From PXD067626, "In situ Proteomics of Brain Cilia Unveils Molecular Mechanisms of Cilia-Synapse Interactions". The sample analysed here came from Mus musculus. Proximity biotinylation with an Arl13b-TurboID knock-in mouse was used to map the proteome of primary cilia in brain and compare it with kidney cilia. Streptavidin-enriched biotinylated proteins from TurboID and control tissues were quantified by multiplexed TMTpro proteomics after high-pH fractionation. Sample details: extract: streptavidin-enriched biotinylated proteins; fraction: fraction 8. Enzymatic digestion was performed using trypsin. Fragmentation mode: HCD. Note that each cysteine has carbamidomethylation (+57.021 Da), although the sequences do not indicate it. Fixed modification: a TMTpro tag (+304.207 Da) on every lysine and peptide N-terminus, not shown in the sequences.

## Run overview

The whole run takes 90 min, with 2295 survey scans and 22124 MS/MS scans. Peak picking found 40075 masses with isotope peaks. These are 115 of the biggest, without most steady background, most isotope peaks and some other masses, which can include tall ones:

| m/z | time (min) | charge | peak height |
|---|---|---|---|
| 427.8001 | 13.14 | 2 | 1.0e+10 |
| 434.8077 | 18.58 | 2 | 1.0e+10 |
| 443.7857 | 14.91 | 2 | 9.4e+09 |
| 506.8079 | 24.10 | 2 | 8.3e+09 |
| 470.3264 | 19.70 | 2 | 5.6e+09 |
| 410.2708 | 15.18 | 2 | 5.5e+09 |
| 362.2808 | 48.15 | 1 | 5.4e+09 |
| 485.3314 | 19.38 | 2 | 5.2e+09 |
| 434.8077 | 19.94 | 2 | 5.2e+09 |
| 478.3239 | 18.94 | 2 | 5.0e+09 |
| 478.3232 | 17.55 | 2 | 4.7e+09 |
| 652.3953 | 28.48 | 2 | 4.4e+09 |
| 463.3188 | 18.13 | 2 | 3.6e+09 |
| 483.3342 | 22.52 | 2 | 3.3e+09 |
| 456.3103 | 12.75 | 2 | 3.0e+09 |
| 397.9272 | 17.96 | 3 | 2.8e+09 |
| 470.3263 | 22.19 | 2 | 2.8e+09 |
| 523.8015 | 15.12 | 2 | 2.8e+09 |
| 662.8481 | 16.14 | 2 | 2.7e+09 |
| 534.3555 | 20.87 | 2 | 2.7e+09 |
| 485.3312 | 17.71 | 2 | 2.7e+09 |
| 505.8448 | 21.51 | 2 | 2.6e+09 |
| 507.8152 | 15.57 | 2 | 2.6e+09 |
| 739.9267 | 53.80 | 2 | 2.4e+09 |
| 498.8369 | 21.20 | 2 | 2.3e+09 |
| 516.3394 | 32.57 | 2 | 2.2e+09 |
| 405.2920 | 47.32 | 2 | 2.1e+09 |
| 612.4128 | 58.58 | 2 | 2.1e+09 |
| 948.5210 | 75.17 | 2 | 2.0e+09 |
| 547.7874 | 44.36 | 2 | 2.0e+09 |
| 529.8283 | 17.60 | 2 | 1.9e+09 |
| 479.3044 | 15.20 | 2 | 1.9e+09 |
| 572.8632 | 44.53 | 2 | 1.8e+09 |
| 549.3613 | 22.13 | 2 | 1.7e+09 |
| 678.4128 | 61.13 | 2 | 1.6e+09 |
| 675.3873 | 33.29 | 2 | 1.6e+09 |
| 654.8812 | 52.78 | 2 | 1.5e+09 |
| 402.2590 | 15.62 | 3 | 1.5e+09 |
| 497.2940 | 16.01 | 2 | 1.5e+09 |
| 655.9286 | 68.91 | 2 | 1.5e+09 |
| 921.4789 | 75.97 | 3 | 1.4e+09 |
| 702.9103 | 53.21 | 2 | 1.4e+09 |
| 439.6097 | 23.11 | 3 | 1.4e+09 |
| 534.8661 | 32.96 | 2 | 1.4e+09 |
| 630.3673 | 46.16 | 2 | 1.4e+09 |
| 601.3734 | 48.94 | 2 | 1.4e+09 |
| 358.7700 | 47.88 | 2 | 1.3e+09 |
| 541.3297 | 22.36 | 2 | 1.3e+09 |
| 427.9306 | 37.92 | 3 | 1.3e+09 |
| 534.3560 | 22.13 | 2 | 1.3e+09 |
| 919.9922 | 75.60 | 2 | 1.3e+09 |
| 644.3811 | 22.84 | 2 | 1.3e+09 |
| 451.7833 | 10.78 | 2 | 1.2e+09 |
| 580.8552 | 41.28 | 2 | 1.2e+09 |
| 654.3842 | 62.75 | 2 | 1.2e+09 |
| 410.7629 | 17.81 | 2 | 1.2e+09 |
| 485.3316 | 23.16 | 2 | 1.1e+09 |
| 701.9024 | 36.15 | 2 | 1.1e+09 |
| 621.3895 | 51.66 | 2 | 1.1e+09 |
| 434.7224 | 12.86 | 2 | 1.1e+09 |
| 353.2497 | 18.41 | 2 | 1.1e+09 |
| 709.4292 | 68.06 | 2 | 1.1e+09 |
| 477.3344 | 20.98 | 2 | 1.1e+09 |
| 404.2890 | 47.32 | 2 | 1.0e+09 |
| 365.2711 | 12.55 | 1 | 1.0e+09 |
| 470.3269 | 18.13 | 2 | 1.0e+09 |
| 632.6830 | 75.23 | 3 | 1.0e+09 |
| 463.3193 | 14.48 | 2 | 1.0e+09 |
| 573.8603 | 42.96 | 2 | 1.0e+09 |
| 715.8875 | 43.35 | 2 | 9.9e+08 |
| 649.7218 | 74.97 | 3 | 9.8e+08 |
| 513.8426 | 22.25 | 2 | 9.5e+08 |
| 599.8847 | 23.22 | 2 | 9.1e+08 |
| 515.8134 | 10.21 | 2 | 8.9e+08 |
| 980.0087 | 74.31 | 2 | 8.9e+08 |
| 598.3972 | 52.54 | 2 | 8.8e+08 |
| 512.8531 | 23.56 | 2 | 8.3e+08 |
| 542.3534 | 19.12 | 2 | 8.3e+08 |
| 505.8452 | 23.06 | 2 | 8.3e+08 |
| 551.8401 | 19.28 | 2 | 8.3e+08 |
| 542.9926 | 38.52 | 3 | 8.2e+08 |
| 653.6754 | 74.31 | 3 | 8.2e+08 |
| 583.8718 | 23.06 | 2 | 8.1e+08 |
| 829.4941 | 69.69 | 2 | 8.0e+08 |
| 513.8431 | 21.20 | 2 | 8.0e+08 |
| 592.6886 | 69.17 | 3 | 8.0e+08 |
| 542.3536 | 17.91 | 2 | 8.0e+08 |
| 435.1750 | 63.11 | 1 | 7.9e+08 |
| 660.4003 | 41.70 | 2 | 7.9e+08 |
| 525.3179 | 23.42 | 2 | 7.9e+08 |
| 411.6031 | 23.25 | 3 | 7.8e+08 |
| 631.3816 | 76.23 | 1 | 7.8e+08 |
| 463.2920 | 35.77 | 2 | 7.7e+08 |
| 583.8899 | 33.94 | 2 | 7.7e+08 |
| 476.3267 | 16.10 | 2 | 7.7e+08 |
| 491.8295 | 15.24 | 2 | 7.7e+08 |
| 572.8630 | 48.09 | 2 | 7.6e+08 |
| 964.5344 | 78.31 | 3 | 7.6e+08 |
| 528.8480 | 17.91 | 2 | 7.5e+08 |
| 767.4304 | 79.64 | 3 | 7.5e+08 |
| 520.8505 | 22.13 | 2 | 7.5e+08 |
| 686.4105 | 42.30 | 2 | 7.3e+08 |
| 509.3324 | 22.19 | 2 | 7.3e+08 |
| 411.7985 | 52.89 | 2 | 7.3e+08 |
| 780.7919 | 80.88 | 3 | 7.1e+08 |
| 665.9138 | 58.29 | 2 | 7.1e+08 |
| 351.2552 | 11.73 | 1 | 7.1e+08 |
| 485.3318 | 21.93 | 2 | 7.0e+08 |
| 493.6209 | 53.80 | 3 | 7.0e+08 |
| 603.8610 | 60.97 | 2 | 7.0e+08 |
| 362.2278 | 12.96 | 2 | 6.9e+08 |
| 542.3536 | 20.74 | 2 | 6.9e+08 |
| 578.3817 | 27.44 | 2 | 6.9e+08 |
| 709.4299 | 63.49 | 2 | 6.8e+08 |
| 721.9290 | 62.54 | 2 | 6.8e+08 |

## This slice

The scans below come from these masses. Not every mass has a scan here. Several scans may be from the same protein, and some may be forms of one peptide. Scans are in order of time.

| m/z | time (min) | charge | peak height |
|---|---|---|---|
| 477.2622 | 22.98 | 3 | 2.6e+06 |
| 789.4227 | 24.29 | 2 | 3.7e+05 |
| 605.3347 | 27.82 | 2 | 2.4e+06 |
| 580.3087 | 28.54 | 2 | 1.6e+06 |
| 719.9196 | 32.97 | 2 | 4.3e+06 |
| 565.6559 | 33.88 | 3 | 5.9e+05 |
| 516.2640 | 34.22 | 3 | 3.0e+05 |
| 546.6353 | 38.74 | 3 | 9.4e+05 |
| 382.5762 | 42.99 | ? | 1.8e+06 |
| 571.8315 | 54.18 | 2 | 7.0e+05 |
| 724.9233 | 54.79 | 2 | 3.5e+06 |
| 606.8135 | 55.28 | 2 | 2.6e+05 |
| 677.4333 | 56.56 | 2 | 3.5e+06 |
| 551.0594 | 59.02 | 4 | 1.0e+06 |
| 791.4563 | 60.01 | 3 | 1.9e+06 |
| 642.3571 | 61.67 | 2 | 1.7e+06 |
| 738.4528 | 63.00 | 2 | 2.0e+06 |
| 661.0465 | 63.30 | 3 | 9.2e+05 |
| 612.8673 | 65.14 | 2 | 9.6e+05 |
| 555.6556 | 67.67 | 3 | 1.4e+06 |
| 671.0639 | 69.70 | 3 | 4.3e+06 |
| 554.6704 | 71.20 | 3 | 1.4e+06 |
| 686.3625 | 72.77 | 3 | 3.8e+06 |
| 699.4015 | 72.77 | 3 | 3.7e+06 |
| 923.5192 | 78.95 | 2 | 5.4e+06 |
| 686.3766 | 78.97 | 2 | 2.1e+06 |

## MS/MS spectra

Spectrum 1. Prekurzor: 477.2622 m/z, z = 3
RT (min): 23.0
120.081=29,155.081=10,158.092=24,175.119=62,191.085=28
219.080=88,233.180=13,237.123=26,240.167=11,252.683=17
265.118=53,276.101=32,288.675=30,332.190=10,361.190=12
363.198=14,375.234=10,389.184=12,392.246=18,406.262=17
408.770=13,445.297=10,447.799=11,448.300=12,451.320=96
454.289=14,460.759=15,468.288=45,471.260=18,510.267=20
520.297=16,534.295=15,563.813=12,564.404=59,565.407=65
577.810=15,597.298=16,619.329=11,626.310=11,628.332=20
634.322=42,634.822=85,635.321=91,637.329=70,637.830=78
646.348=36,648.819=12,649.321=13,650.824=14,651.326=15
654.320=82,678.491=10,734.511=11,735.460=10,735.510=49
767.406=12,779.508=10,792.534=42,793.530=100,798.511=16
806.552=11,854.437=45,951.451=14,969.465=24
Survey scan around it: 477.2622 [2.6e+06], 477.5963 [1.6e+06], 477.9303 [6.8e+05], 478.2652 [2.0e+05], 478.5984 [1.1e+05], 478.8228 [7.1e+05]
Peak annotations: y1 +R at 175.12; y3 +ST at 363.20; y4 +F at 510.27; y5 +S at 597.30; y6 +G at 654.32; y7 +L at 767.41; y8 +S at 854.44; y9 +D at 969.47; b2++ +RD at 288.68; b3++ +S at 332.19; b6++ +LGS at 460.76; b7++ +F at 534.30; b8++ +S at 577.81; b9++ +T at 628.33; y1-NH3 at 158.09; y9-H2O at 951.45; b3-NH3 at 646.35; b9-H2O++ at 619.33; precursor-H2O+++ at 471.26; F immonium at 120.08
Rank 1: RDSLGSFSTR
Match probability: 99%
Alternative assignments: -
Protein: 182 kDa tankyrase-1-binding protein (Tnks1bp1, P58871)

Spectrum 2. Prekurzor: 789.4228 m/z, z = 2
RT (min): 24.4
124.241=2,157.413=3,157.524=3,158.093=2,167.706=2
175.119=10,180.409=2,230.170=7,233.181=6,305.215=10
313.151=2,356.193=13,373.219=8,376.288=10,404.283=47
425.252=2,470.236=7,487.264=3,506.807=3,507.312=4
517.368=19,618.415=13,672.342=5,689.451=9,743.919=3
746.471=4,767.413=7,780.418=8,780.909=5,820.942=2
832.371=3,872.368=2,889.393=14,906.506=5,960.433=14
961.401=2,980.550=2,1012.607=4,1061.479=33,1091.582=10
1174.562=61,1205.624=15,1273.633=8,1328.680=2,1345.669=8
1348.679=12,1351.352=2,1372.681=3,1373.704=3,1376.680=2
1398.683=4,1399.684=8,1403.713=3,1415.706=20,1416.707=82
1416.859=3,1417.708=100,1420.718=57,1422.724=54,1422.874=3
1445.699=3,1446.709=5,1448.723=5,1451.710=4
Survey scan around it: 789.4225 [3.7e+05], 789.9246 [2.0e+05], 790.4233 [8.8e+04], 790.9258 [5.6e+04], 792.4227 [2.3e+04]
Peak annotations: y1 +R at 175.12; y3 +PT at 373.22; y4 +N at 487.26; y6 +GQ at 672.34; y7 +C at 832.37; y8 +G at 889.39; y9 +A at 960.43; y10 +T at 1061.48; y11 +L at 1174.56; b1 +V at 404.28; b2 +L at 517.37; b3 +T at 618.42; b4 +A at 689.45; b5 +G at 746.47; b6 +C at 906.51; b8 +GQ at 1091.58; b9 +N at 1205.62; y1-NH3 at 158.09; y3-NH3 at 356.19; y4-NH3 at 470.24; y8-NH3 at 872.37; a1 at 376.29; precursor-H2O++ at 780.42; precursor-NH3++ at 780.91; internal-NPT at 313.15; cleaved tag at 305.22
Rank 1: VLTAGCGQNPTR
Match probability: 99%
Alternative assignments: -
Protein: Acetyl-CoA acetyltransferase, cytosolic (Acat2, Q8CAY6)

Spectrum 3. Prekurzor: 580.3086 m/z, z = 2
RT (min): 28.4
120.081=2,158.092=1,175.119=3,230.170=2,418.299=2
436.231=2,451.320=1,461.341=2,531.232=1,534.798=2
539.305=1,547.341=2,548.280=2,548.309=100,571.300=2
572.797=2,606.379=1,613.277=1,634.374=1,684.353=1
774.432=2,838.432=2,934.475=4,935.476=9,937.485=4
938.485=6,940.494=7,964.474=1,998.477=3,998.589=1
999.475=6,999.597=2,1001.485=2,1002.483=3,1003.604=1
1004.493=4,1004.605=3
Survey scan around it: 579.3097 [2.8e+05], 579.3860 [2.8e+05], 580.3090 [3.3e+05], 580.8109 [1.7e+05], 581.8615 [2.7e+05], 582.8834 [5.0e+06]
Peak annotations: y1 +R at 175.12; y5 at 613.28; b1 +L at 418.30; b2 +E at 547.34; b3 +S at 634.37; b5 +M(+15.99)G at 838.43; y1-NH3 at 158.09; b5-CH4SO at 774.43; a3 at 606.38; precursor-CH4SO++ at 548.31; precursor-H2O++ at 571.30; F immonium at 120.08
Rank 1: LESM(+15.99)GFR
Match probability: 90%
Alternative assignments: -
Protein: Trafficking protein particle complex subunit 6B (Trappc6b, Q9D289)

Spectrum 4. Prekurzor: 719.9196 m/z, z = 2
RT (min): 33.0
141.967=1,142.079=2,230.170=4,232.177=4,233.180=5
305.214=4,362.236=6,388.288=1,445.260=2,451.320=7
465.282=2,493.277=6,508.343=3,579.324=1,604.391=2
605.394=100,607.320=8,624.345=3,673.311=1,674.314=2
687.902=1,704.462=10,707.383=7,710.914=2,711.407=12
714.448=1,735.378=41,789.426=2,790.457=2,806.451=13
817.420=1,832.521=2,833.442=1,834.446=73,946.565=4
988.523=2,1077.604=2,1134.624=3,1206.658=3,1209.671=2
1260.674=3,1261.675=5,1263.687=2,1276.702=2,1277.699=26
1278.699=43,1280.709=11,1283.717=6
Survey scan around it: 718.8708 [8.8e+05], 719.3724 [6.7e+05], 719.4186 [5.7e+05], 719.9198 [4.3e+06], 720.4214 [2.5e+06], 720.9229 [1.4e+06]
Peak annotations: y1 +K at 451.32; y2 +G at 508.34; y3 +P at 605.39; y4 +V at 704.46; y5 +Q at 832.52; y6 +N at 946.57; y7 +M at 1077.60; b1 +G at 362.24; b2 +M at 493.28; b3 +N at 607.32; b4 +Q at 735.38; b5 +V at 834.45; b7 +PG at 988.52; b5-NH3 at 817.42; a2 at 465.28; a3 at 579.32; a4 at 707.38; a5 at 806.45; precursor-H2O++ at 710.91; precursor-NH3++ at 711.41; cleaved tag at 305.21
Rank 1: GMNQVPGK
Match probability: 99%
Alternative assignments: -
Protein: WD repeat-containing protein 91 (Wdr91, Q7TMQ7)

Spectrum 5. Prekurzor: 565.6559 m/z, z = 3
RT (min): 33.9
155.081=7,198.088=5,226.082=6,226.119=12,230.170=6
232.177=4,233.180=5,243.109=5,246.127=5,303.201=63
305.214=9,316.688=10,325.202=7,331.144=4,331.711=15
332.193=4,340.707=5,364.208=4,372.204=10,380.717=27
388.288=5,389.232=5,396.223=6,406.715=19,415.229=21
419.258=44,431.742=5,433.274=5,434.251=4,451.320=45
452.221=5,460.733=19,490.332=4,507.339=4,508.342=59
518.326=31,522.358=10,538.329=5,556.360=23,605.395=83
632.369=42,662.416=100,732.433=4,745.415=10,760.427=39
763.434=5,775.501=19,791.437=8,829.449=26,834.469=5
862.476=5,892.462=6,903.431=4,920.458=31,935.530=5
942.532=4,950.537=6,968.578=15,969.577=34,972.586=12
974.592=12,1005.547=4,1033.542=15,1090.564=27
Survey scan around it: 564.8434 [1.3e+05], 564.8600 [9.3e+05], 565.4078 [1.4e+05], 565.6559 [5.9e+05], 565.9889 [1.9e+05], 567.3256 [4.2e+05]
Peak annotations: y1 +K at 451.32; y2 +G at 508.34; y3 +P at 605.40; y3++ at 303.20; y4 +G at 662.42; y4++ at 331.71; y5 +L at 775.50; y6 +C at 935.53; b1 +N at 419.26; b2 +V at 518.33; b3 +N at 632.37; b4 +Q at 760.43; b5 +C at 920.46; b6 +L at 1033.54; b7 +G at 1090.56; b5-NH3 at 903.43; a2 at 490.33; a4 at 732.43; a5 at 892.46; a6 at 1005.55; internal-GP at 155.08; internal-NQ at 243.11; internal-CLG at 331.14; cleaved tag at 305.21
Rank 1: NVNQCLGPGK
Match probability: 99%
Alternative assignments: -
Protein: Very low-density lipoprotein receptor (Vldlr, P98156)

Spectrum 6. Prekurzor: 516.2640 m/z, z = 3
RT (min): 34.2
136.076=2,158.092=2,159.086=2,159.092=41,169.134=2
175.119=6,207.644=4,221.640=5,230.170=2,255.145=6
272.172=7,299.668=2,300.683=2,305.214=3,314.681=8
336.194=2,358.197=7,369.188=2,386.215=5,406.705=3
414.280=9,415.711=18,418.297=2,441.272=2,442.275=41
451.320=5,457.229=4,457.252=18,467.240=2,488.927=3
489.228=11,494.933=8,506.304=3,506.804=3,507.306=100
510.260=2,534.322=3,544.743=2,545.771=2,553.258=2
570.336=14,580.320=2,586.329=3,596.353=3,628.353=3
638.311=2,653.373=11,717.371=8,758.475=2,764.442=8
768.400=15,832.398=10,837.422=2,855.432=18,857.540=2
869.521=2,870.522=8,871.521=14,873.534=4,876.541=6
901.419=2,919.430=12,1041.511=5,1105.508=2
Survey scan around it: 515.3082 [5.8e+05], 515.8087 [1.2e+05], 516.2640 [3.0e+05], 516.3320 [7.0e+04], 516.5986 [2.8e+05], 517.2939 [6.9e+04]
Peak annotations: y1 +R at 175.12; y2 +P at 272.17; y3 +N at 386.22; y4 +A at 457.25; y5 +L at 570.34; y6 +M(+15.99) at 717.37; y7 +D at 832.40; y8 +S at 919.43; y9 +W at 1105.51; y9++ at 553.26; b1 +H at 442.28; b1++ at 221.64; b2 +W at 628.35; b2++ at 314.68; b3++ +S at 358.20; b4++ +D at 415.71; b5++ +M(+15.99) at 489.23; b6++ +L at 545.77; b8++ +AN at 638.31; y1-NH3 at 158.09; y2-NH3 at 255.15; y3-NH3 at 369.19; y6-CH4SO at 653.37; y7-CH4SO at 768.40; y8-CH4SO at 855.43; y8-H2O at 901.42; y9-CH4SO at 1041.51; y9-NH3++ at 544.74; b4-H2O++ at 406.71; a1 at 414.28; precursor-CH4SO+++ at 494.93; precursor-H2O+++ at 510.26; W immonium at 159.09; cleaved tag at 305.21
Rank 1: HWSDM(+15.99)LANPR
Match probability: 99%
Alternative assignments: -
Protein: Synaptotagmin-1 (Syt1, P46096) (or a close relative)

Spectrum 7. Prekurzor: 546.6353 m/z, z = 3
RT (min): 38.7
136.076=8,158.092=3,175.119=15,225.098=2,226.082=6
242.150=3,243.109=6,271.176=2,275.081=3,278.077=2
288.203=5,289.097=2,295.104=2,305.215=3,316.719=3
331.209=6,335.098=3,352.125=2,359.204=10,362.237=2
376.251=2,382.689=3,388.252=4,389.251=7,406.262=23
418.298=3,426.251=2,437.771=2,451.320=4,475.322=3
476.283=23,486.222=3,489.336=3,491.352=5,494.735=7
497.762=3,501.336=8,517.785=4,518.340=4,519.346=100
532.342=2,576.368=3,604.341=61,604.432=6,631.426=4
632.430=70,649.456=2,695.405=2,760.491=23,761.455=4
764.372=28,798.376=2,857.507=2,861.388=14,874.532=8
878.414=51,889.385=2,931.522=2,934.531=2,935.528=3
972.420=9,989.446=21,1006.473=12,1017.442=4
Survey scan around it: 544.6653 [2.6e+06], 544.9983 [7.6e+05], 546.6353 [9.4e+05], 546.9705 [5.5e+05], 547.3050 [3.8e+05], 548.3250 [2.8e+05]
Peak annotations: y1 +R at 175.12; y2 +I at 288.20; y3 +T at 389.25; y4 +S at 476.28; y6 +GA at 604.34; y7 +C at 764.37; y7++ at 382.69; y8 +N at 878.41; y9 +Q at 1006.47; b1 +T at 406.26; b2 +L at 519.35; b3 +I at 632.43; b4 +Q at 760.49; b5 +N at 874.53; y1-NH3 at 158.09; y2-NH3 at 271.18; y8-NH3 at 861.39; y9-NH3 at 989.45; y9-H2O++ at 494.74; b2-H2O at 501.34; b5-NH3 at 857.51; a2 at 491.35; a3 at 604.43; internal-IQ at 242.15; internal-QN at 243.11; internal-NC at 275.08; internal-CGA at 289.10; cleaved tag at 305.22
Rank 1: TLIQNCGASTIR
Match probability: 99%
Alternative assignments: -
Protein: T-complex protein 1 subunit gamma (Cct3, P80318)

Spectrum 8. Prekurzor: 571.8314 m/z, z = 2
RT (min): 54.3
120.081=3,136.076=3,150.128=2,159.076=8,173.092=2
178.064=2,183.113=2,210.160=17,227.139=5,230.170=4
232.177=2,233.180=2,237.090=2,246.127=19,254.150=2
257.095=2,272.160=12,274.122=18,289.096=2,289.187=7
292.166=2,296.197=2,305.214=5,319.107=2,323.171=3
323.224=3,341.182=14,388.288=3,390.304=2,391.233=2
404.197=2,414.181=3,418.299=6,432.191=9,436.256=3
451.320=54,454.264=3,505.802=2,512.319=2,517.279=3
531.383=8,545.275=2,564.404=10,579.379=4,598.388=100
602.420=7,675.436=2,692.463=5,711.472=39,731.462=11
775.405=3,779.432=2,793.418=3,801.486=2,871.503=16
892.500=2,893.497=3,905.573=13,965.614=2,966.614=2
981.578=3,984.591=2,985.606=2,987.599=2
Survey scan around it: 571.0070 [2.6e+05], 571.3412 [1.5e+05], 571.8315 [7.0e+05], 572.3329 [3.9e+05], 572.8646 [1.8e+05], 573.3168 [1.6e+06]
Peak annotations: no ion series assigned
Rank 1: no confident match

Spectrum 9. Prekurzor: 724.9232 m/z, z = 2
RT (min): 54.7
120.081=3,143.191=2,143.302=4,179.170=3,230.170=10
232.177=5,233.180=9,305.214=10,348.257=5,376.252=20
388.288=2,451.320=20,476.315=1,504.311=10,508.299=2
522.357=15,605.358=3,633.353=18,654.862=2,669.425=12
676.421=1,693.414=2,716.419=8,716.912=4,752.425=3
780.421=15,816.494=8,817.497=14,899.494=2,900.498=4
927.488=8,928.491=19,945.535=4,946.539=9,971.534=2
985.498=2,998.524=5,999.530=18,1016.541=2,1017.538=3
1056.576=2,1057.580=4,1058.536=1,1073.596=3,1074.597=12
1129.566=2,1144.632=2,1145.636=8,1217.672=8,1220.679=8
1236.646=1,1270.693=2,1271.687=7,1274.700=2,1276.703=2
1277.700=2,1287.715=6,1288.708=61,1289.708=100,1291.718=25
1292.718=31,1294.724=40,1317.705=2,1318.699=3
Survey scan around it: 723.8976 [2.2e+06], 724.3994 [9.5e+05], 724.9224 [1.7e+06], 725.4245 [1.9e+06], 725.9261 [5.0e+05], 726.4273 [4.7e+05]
Peak annotations: y1 +K at 451.32; y2 +A at 522.36; y3 +F at 669.43; y4 +F at 816.49; y5 +E at 945.54; y6 +Q at 1073.60; b1 +A at 376.25; b2 +Q at 504.31; b3 +E at 633.35; b4 +F at 780.42; b5 +F at 927.49; b6 +A at 998.52; y6-NH3 at 1056.58; a1 at 348.26; a2 at 476.32; a3 at 605.36; a4 at 752.43; a5 at 899.49; F immonium at 120.08; cleaved tag at 305.21
Rank 1: AQEFFAK
Match probability: 99%
Alternative assignments: -
Protein: WD repeat-containing protein 91 (Wdr91, Q7TMQ7)

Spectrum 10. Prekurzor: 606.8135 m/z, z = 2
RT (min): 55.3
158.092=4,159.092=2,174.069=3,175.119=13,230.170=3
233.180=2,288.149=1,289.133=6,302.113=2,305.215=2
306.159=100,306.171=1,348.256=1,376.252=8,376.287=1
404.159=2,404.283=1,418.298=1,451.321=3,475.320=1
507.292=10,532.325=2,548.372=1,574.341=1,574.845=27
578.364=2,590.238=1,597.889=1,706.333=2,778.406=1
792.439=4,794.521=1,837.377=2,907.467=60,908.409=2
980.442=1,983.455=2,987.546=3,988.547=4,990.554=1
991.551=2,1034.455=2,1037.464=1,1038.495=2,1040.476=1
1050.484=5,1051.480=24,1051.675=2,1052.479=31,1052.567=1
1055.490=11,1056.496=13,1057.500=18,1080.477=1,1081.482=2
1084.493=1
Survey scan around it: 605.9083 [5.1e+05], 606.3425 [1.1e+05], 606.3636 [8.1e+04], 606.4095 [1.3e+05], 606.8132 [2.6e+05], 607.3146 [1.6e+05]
Peak annotations: y1 +R at 175.12; y2 +M at 306.16; y5 +VWD at 706.33; y6 +M at 837.38; b1 +A at 376.25; b2 +M at 507.29; b4 +VW at 792.44; b5 +D at 907.47; y1-NH3 at 158.09; y2-H2O at 288.15; y2-NH3 at 289.13; y3-NH3 at 404.16; y4-NH3 at 590.24; a1 at 348.26; a3 at 578.36; internal-WD at 302.11; W immonium at 159.09; cleaved tag at 305.22
Rank 1: AMVWDMR
Match probability: 95%
Alternative assignments: -
Protein: Guanine nucleotide-binding protein subunit beta-5 (Gnb5, P62881)

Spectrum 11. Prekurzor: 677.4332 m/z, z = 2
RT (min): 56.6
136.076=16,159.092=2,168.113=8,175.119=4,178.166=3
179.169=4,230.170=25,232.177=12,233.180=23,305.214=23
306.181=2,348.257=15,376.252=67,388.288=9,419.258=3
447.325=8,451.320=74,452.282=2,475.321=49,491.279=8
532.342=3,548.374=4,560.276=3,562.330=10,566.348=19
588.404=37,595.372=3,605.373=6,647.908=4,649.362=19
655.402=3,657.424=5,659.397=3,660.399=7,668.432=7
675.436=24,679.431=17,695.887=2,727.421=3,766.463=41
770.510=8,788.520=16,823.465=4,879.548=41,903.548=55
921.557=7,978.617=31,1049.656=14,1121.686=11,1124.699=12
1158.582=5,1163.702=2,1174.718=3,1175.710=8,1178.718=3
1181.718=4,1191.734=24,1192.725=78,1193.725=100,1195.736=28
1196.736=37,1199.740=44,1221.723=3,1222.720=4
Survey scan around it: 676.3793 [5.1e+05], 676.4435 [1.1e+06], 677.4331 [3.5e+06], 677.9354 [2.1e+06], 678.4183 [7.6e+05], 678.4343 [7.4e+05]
Peak annotations: y1 +K at 451.32; y2 +D at 566.35; y3 +L at 679.43; y4 +S at 766.46; y5 +L at 879.55; y6 +V at 978.62; b1 +A at 376.25; b2 +V at 475.32; b3 +L at 588.40; b4 +S at 675.44; b5 +L at 788.52; b6 +D at 903.55; b4-H2O at 657.42; b5-H2O at 770.51; a1 at 348.26; a2 at 447.33; precursor-H2O++ at 668.43; cleaved tag at 305.21
Rank 1: AVLSLDK
Match probability: 99%
Alternative assignments: -
Protein: Trafficking protein particle complex subunit 14 (Trappc14, Q3UTZ3)

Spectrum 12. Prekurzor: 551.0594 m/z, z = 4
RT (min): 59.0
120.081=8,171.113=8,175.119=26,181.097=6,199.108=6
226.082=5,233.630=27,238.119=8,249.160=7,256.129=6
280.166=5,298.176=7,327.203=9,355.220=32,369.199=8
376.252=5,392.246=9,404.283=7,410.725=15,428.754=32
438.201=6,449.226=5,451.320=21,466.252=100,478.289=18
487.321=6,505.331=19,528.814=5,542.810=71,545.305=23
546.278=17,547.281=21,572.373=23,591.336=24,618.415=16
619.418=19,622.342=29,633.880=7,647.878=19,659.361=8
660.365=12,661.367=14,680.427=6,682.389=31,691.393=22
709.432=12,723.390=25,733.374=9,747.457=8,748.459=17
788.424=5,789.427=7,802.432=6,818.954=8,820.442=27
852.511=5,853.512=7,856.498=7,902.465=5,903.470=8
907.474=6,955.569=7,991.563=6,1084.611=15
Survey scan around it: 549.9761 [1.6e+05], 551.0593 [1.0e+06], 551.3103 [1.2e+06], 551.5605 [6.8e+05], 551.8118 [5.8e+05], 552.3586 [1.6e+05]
Peak annotations: y1 +R at 175.12; y3 +GH at 369.20; y4 +P at 466.25; y4++ at 233.63; y6 +GV at 622.34; y7 +T at 723.39; y8 +P at 820.44; y8++ at 410.73; y9 +S at 907.47; b1 +A at 376.25; b3 +PV at 572.37; b4 +H at 709.43; b4++ at 355.22; b5 +F at 856.50; b5++ at 428.75; b6 +V at 955.57; b6++ at 478.29; b7 +E at 1084.61; b7++ at 542.81; b8++ +P at 591.34; b9++ +L at 647.88; b10++ +S at 691.39; b13++ +PTG at 818.95; y4-NH3 at 449.23; y8-H2O at 802.43; b10-H2O++ at 682.39; internal-PT-CO at 171.11; internal-PT-H2O at 181.10; internal-PT at 199.11; internal-PTG-H2O at 238.12; internal-PTG at 256.13; internal-PLS-H2O at 280.17; internal-PLS at 298.18; F immonium at 120.08
Rank 1: APVHFVEPLSPTGVPGHR
Match probability: 99%
Alternative assignments: -
Protein: Calmodulin-regulated spectrin-associated protein 1 (Camsap1, A2AHC3)

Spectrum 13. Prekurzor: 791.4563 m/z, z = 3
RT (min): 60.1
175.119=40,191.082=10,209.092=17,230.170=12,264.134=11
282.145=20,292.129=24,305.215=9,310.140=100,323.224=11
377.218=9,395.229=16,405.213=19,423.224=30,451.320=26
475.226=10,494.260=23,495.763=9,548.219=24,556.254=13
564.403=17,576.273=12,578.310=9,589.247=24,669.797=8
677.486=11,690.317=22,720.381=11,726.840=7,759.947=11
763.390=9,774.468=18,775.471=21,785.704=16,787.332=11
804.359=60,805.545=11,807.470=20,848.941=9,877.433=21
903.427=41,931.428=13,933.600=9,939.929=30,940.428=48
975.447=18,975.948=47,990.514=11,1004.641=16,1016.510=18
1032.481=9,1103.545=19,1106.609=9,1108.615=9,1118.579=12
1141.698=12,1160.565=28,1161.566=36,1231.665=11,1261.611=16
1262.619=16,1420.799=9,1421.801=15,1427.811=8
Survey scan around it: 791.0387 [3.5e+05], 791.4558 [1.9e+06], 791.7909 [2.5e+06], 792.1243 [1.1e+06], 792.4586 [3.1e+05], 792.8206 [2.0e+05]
Peak annotations: y1 +K at 451.32; y2 +L at 564.40; y3 +L at 677.49; y4 +Q at 805.55; y5 +Q at 933.60; y6 +A at 1004.64; y7 +H at 1141.70; b3 +ASD at 578.31; b6 +GGA at 763.39; b7 +N at 877.43; b8 +I at 990.51; b9 +Q at 1118.58; b10 +L at 1231.67; b12++ +HA at 720.38; cleaved tag at 305.22
Rank 1: ASDGGANIQLHAQQLLK
Match probability: 99%
Alternative assignments: -
Protein: Serine/threonine-protein kinase SIK3 (Sik3, Q6P4S6)

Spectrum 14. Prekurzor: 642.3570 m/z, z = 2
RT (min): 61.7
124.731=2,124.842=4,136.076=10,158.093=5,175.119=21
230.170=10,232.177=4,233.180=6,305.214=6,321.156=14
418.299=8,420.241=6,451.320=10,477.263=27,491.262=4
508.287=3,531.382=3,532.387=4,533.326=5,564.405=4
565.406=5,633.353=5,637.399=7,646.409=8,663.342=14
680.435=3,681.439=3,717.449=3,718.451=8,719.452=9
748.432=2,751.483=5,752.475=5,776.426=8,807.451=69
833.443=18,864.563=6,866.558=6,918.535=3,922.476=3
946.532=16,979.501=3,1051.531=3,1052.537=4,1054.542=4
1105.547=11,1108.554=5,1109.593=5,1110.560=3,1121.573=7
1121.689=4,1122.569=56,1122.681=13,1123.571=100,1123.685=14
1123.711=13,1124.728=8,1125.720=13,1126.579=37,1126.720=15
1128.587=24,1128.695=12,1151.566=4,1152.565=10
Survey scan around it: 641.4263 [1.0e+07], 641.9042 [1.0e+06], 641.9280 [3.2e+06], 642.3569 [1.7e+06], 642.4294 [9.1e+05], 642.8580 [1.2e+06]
Peak annotations: y1 +R at 175.12; y4 +GLY at 508.29; y6 +WI at 807.45; y7 +D at 922.48; b2 +GD at 477.26; b3 +W at 663.34; b4 +I at 776.43; b5 +G at 833.44; b6 +L at 946.53; b7 +Y at 1109.59; y1-NH3 at 158.09; y2-NH3 at 321.16; y4-NH3 at 491.26; a4 at 748.43; a6 at 918.54; precursor-H2O++ at 633.35; Y immonium at 136.08; cleaved tag at 305.21
Rank 1: GDWIGLYR
Match probability: 50%
Alternative assignments: GDWLGLYR (50%)
Protein: Protein DENND6A (Dennd6a, Q8BH65) (or a close relative)

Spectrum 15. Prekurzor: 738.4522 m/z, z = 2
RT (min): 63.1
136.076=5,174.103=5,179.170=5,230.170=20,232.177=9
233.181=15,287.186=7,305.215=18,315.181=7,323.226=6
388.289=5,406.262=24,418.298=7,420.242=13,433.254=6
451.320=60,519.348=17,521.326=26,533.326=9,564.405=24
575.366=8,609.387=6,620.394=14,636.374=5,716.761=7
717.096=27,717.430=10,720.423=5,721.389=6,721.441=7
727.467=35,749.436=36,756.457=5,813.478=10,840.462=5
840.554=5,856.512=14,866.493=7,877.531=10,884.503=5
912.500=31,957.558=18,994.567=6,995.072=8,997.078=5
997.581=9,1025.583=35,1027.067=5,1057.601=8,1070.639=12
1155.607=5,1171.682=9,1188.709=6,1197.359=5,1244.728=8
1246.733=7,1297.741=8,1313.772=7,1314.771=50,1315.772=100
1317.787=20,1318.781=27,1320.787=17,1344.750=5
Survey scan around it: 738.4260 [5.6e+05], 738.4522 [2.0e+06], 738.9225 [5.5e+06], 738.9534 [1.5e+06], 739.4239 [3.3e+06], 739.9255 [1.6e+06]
Peak annotations: y1 +K at 451.32; y2 +L at 564.41; y3 +Y at 727.47; y4 +E at 856.51; y5 +T at 957.56; y6 +L at 1070.64; b1 +T at 406.26; b2 +L at 519.35; b3 +T at 620.39; b4 +E at 749.44; b5 +Y at 912.50; b6 +L at 1025.58; y4-NH3++ at 420.24; a4 at 721.44; a5 at 884.50; Y immonium at 136.08; cleaved tag at 305.22
Rank 1: TLTEYLK
Match probability: 99%
Alternative assignments: -
Protein: Exportin-2 (Cse1l, Q9ERK4)

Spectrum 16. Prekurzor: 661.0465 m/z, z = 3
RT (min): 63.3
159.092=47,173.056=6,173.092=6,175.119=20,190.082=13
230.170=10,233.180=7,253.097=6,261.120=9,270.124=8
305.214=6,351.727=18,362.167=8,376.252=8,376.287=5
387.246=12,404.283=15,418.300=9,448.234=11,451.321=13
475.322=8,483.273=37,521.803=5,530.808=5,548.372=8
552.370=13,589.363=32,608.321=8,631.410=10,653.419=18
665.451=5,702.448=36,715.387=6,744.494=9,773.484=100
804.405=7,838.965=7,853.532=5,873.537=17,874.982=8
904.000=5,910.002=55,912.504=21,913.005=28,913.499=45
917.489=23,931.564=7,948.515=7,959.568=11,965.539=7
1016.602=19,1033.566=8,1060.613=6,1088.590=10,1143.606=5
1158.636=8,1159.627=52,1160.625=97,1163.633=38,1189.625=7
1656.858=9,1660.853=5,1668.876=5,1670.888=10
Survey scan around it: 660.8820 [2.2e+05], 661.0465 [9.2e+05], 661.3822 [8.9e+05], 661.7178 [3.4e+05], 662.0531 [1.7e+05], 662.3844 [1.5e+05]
Peak annotations: y1 +K at 451.32; y2 +T at 552.37; y3 +T at 653.42; y5 +SI at 853.53; y6 +Y at 1016.60; b1 +I at 418.30; b5 at 965.54; b5++ at 483.27; b7++ +YS at 608.32; b9++ +IT at 715.39; b5-NH3 at 948.52; cleaved tag at 305.21
Rank 1: IFREDYSITTK
Match probability: 90%
Alternative assignments: -
Protein: Probable ATP-dependent RNA helicase DDX23 (Ddx23, D3Z0M9)

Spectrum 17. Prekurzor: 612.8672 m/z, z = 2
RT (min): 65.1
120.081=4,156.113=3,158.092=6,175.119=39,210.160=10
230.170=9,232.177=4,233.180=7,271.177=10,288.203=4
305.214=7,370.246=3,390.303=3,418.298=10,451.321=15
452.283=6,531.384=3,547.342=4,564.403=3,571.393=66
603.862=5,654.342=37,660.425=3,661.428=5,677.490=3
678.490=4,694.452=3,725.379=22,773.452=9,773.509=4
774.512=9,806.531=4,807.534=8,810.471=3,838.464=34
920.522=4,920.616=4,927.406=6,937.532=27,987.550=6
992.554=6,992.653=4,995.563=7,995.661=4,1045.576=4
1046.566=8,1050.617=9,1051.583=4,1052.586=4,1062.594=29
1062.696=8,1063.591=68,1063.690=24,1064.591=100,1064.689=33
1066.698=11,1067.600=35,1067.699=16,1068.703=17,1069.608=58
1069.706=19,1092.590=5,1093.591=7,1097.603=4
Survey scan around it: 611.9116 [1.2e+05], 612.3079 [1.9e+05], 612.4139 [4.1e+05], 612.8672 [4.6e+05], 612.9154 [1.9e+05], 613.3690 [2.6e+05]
Peak annotations: y1 +R at 175.12; y2 +L at 288.20; y5 +ALV at 571.39; y7 +SD at 773.45; b1 +F at 452.28; b3 +SD at 654.34; b4 +A at 725.38; b5 +L at 838.46; b6 +V at 937.53; b7 +L at 1050.62; y1-NH3 at 158.09; y2-NH3 at 271.18; y3-NH3 at 370.25; a5 at 810.47; precursor-H2O++ at 603.86; F immonium at 120.08; cleaved tag at 305.21
Rank 1: FSDALVLR
Match probability: 99%
Alternative assignments: -
Protein: Unconventional myosin-IXa (Myo9a, Q8C170)

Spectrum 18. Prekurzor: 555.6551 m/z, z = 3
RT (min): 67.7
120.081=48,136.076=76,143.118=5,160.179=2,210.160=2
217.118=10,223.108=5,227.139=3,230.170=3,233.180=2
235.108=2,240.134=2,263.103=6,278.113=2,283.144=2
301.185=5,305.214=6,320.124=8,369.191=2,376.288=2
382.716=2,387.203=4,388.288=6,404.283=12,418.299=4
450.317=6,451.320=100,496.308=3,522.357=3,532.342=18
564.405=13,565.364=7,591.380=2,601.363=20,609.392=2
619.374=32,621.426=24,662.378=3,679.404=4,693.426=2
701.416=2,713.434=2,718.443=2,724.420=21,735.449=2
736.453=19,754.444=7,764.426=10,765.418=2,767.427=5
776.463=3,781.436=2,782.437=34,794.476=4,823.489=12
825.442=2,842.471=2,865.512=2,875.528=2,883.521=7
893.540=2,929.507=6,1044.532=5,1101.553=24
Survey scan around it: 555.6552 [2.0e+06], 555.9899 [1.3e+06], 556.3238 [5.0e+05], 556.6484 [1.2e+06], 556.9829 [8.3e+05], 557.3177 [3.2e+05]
Peak annotations: y1 +K at 451.32; y2 +I at 564.41; y3 +G at 621.43; y4 +D at 736.45; y5 +F at 883.52; b1 +V at 404.28; b2 +Q at 532.34; b3 +S at 619.37; b4 +Y at 782.44; b5 +F at 929.51; b6 +D at 1044.53; b7 +G at 1101.55; y4-H2O at 718.44; y5-H2O at 865.51; b3-H2O at 601.36; b4-H2O at 764.43; b4-NH3 at 765.42; a1 at 376.29; a3 at 591.38; a4 at 754.44; internal-FD-CO at 235.11; internal-FD at 263.10; internal-FDG at 320.12; F immonium at 120.08; Y immonium at 136.08; cleaved tag at 305.21
Rank 1: VQSYFDGIK
Match probability: 99%
Alternative assignments: -
Protein: Presenilin-associated rhomboid-like protein, mitochondrial (Parl, Q5XJY4)

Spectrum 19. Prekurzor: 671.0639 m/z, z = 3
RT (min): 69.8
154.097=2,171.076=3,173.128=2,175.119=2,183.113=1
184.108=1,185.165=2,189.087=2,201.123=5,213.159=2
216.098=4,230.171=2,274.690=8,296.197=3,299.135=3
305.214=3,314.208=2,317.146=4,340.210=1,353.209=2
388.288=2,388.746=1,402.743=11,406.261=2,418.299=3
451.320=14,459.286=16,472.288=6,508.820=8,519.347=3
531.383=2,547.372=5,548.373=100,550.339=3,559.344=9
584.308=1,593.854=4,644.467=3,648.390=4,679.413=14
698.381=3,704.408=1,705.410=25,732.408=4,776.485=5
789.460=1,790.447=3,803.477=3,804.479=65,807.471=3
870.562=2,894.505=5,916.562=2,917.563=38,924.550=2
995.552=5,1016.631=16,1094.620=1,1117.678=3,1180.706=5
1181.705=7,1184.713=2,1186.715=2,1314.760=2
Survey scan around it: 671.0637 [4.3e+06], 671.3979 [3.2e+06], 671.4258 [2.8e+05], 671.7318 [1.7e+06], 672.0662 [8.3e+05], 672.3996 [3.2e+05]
Peak annotations: y1 +K at 451.32; y2 +P at 548.37; y2++ at 274.69; y3 +M at 679.41; y3++ at 340.21; y4 +Q at 807.47; y5 +S at 894.51; y6 +T at 995.55; y7 +V at 1094.62; b1 +T at 406.26; b2 +I at 519.35; b3 +E at 648.39; b4 +G at 705.41; b5 +V at 804.48; b6 +I at 917.56; b7 +V at 1016.63; b8 +T at 1117.68; y4-H2O at 789.46; y4-NH3 at 790.45; b10-H2O at 1314.76; a5 at 776.49; internal-TS-H2O at 171.08; internal-VT-CO at 173.13; internal-VT-H2O at 183.11; internal-VI-CO at 185.17; internal-TS at 189.09; internal-VT at 201.12; internal-VI at 213.16; internal-SQ at 216.10; internal-IVT-H2O at 296.20; internal-TSQ-H2O at 299.14; internal-IVT at 314.21; internal-TSQ at 317.15; cleaved tag at 305.21
Rank 1: TIEGVIVTSQMPK
Match probability: 99%
Alternative assignments: -
Protein: AP-3 complex subunit mu-2 (Ap3m2, Q8R2R9)
Another precursor seems to contribute: ILLPEPSIR, charge 2, m/z 671.43; its peaks: y1 at 175.12; y4 at 472.29; b2 at 531.38; b3 at 644.47; y6 at 698.38; b5 at 870.56; y8 at 924.55

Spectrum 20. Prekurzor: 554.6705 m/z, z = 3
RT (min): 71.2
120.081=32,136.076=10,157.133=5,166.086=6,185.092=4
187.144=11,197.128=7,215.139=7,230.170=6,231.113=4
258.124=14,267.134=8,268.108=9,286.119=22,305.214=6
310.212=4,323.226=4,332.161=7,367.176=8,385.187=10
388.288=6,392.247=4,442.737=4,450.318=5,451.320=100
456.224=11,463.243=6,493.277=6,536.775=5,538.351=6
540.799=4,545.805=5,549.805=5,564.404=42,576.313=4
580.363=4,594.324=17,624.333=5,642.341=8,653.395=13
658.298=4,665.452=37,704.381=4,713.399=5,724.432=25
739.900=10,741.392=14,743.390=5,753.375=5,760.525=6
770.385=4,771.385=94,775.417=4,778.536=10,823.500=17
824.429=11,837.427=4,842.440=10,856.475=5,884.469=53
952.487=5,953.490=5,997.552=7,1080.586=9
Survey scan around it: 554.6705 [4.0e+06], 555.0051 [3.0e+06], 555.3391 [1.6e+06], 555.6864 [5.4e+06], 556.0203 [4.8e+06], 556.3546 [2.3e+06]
Peak annotations: y1 +K at 451.32; y2 +L at 564.40; y3 +T at 665.45; y4 +L at 778.54; b1 +S at 392.25; b3 +YS at 642.34; b4 +E at 771.39; b5 +I at 884.47; b6 +L at 997.55; y4-H2O at 760.53; b3-H2O at 624.33; b4-H2O at 753.38; b7-H2O at 1080.59; a4 at 743.39; a5 at 856.48; internal-LT-CO at 187.14; internal-LT-H2O at 197.13; internal-LT at 215.14; Y immonium at 136.08; cleaved tag at 305.21
Rank 1: SYSEILTLK
Match probability: 99%
Alternative assignments: -
Protein: Autotaxin (Enpp2, Q9R1E6)

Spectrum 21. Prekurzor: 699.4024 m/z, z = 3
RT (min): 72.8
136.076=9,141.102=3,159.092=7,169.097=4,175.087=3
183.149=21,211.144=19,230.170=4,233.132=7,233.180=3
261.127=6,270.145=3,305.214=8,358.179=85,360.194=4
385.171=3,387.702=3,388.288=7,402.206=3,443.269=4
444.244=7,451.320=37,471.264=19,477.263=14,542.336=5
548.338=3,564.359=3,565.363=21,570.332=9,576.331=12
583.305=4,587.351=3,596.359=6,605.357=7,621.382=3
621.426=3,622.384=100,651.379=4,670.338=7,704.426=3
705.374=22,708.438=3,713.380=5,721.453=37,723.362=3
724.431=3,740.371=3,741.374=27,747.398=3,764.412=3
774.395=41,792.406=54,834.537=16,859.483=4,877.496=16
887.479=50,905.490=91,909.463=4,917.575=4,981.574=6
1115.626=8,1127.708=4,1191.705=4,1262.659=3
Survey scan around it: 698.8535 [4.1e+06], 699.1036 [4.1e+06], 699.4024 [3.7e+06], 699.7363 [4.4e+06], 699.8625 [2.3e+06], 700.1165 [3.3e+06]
Peak annotations: y1 +K at 451.32; y2 +N at 565.36; y3 +G at 622.38; y4 +V at 721.45; y5 +L at 834.54; y6 +M(+15.99) at 981.57; y8 +PI at 1191.71; y8++ at 596.36; b2 +GD at 477.26; b3 +V at 576.33; b4 +E at 705.37; b5 +S at 792.41; b6 +I at 905.49; b8 +PI at 1115.63; b9 +M(+15.99) at 1262.66; y3-NH3 at 605.36; y4-NH3 at 704.43; y6-CH4SO at 917.58; y8-CH4SO at 1127.71; y8-CH4SO++ at 564.36; b5-H2O at 774.40; b6-H2O at 887.48; a3 at 548.34; a5 at 764.41; a6 at 877.50; internal-IP-CO at 183.15; internal-IP at 211.14; internal-IM(+15.99)-CO at 233.13; internal-IM(+15.99) at 261.13; internal-PIM(+15.99) at 358.18; internal-M(+15.99)LV at 360.19; internal-IPIM(+15.99) at 471.26; internal-PIM(+15.99)LV at 570.33; cleaved tag at 305.21
Rank 1: GDVESIPIM(+15.99)LVGNK
Match probability: 99%
Alternative assignments: -
Protein: GTP-binding protein Di-Ras2 (Diras2, Q5PR73)

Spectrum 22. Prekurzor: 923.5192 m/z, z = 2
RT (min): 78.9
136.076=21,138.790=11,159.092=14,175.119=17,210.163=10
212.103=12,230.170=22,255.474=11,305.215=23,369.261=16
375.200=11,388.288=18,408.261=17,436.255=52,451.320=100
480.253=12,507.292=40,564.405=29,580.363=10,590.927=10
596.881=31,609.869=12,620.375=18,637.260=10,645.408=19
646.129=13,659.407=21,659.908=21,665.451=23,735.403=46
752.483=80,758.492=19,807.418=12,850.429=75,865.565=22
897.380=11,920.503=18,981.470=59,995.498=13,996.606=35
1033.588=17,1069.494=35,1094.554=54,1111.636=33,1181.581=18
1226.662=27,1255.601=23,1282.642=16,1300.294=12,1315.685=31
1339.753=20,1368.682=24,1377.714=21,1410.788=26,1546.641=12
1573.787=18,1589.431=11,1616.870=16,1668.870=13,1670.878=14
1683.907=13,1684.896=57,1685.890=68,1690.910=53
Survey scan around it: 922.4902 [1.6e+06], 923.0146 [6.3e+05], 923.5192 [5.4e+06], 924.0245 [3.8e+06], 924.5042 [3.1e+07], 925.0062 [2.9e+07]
Peak annotations: y1 +K at 451.32; y2 +L at 564.41; y3 +T at 665.45; y4 +S at 752.48; y5 +I at 865.57; y6 +M at 996.61; y7 +D at 1111.64; y8 +D at 1226.66; y9 +L at 1339.75; y10 +A at 1410.79; b1 +M at 436.26; b2 +A at 507.29; b3 +L at 620.38; b4 +D at 735.40; b5 +D at 850.43; b6 +M at 981.47; b7 +I at 1094.55; b8 +S at 1181.58; b9 +T at 1282.64; b10-H2O at 1377.71; a1 at 408.26; cleaved tag at 305.22
Rank 1: MALDDMISTLK
Match probability: 99%
Alternative assignments: -
Protein: T-complex protein 1 subunit gamma (Cct3, P80318)

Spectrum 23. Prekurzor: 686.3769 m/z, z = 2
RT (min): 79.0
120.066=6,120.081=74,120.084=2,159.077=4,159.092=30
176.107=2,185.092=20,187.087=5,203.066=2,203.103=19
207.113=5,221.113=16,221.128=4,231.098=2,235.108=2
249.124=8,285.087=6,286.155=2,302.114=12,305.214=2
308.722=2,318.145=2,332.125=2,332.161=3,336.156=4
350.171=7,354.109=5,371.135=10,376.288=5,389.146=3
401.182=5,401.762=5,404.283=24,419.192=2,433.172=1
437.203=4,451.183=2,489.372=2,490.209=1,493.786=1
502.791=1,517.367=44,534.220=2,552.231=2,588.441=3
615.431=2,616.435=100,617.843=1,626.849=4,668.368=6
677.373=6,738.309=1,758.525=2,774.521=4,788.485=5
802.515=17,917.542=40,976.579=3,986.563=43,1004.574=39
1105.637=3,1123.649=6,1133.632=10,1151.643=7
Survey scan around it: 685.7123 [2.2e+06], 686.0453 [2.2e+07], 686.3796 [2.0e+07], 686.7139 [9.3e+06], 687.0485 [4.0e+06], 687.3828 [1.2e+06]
Peak annotations: y1 +T at 120.07; y2 +T at 221.11; b1 +V at 404.28; b2 +I at 517.37; b3 +V at 616.44; b4 +W at 802.52; b5 +D at 917.54; b6 +S at 1004.57; b7 +F at 1151.64; y2-H2O at 203.10; y3-H2O at 350.17; y4-H2O at 437.20; y5-H2O at 552.23; y6-H2O at 738.31; b6-H2O at 986.56; b7-H2O at 1133.63; a1 at 376.29; a2 at 489.37; a3 at 588.44; a4 at 774.52; a6 at 976.58; a7 at 1123.65; precursor-H2O++ at 677.37; internal-DS at 203.07; internal-SF-CO at 207.11; internal-FT-CO at 221.13; internal-SF at 235.11; internal-FT at 249.12; internal-VW at 286.16; internal-WD at 302.11; internal-SFT-H2O at 318.15; internal-SFT at 336.16; internal-WDS-H2O at 371.14; internal-WDS at 389.15; internal-VWD at 401.18; internal-DSFT at 451.18; F immonium at 120.08; W immonium at 159.09; cleaved tag at 305.21
Rank 1: VIVWDSFTT
Match probability: 99%
Alternative assignments: -
Protein: Guanine nucleotide-binding protein subunit beta-5 (Gnb5, P62881)

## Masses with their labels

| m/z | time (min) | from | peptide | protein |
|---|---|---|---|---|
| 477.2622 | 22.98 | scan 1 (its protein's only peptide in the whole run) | RDSLGSFSTR | Tnks1bp1 (rests on one peptide) |
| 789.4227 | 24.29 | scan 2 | VLTAGCGQNPTR | Acat2 |
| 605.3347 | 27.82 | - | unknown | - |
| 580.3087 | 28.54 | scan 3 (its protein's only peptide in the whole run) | LESM(+15.99)GFR | Trappc6b (rests on one peptide) |
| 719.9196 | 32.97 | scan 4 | GMNQVPGK | Wdr91 |
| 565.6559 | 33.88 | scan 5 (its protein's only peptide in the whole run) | NVNQCLGPGK | Vldlr (rests on one peptide) |
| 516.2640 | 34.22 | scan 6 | HWSDM(+15.99)LANPR | Syt1 (or a close relative) |
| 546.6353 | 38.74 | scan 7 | TLIQNCGASTIR | Cct3 |
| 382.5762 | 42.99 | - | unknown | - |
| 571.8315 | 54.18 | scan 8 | unknown | - |
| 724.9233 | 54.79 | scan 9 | AQEFFAK | Wdr91 |
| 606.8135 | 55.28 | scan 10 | AMVWDMR | Gnb5 |
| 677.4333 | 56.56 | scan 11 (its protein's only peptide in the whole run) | AVLSLDK | Trappc14 (rests on one peptide) |
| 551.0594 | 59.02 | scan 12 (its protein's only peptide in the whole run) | APVHFVEPLSPTGVPGHR | Camsap1 (rests on one peptide) |
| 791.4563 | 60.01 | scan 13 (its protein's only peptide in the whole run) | ASDGGANIQLHAQQLLK | Sik3 (rests on one peptide) |
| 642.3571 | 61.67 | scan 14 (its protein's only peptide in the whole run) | GDWIGLYR (I or L uncertain) | Dennd6a (or a close relative) (rests on one peptide) |
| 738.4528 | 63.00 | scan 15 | TLTEYLK | Cse1l |
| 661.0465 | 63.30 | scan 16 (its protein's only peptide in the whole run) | IFREDYSITTK | Ddx23 (rests on one peptide) |
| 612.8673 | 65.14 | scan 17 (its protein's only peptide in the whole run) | FSDALVLR | Myo9a (rests on one peptide) |
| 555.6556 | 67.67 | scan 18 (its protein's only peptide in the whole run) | VQSYFDGIK | Parl (rests on one peptide) |
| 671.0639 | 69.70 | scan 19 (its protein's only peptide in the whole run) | TIEGVIVTSQMPK | Ap3m2 (rests on one peptide) |
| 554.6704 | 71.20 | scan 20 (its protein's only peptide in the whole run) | SYSEILTLK | Enpp2 (rests on one peptide) |
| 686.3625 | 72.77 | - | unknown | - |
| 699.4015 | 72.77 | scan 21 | GDVESIPIM(+15.99)LVGNK | Diras2 |
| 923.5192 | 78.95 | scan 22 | MALDDMISTLK | Cct3 |
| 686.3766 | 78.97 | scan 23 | VIVWDSFTT | Gnb5 |

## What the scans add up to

- Scans 4 and 9: 2 peptides of WD repeat-containing protein 91 (Wdr91, Q7TMQ7). These scans cover residues 108-114 and 535-542 of its 748 residues.
- Scans 7 and 22: 2 peptides of T-complex protein 1 subunit gamma (Cct3, P80318). These scans cover residues 128-138 and 450-461 of its 545 residues.
- Scans 10 and 23: 2 peptides of Guanine nucleotide-binding protein subunit beta-5 (Gnb5, P62881). These scans cover residues 129-137 and 263-269 of its 395 residues.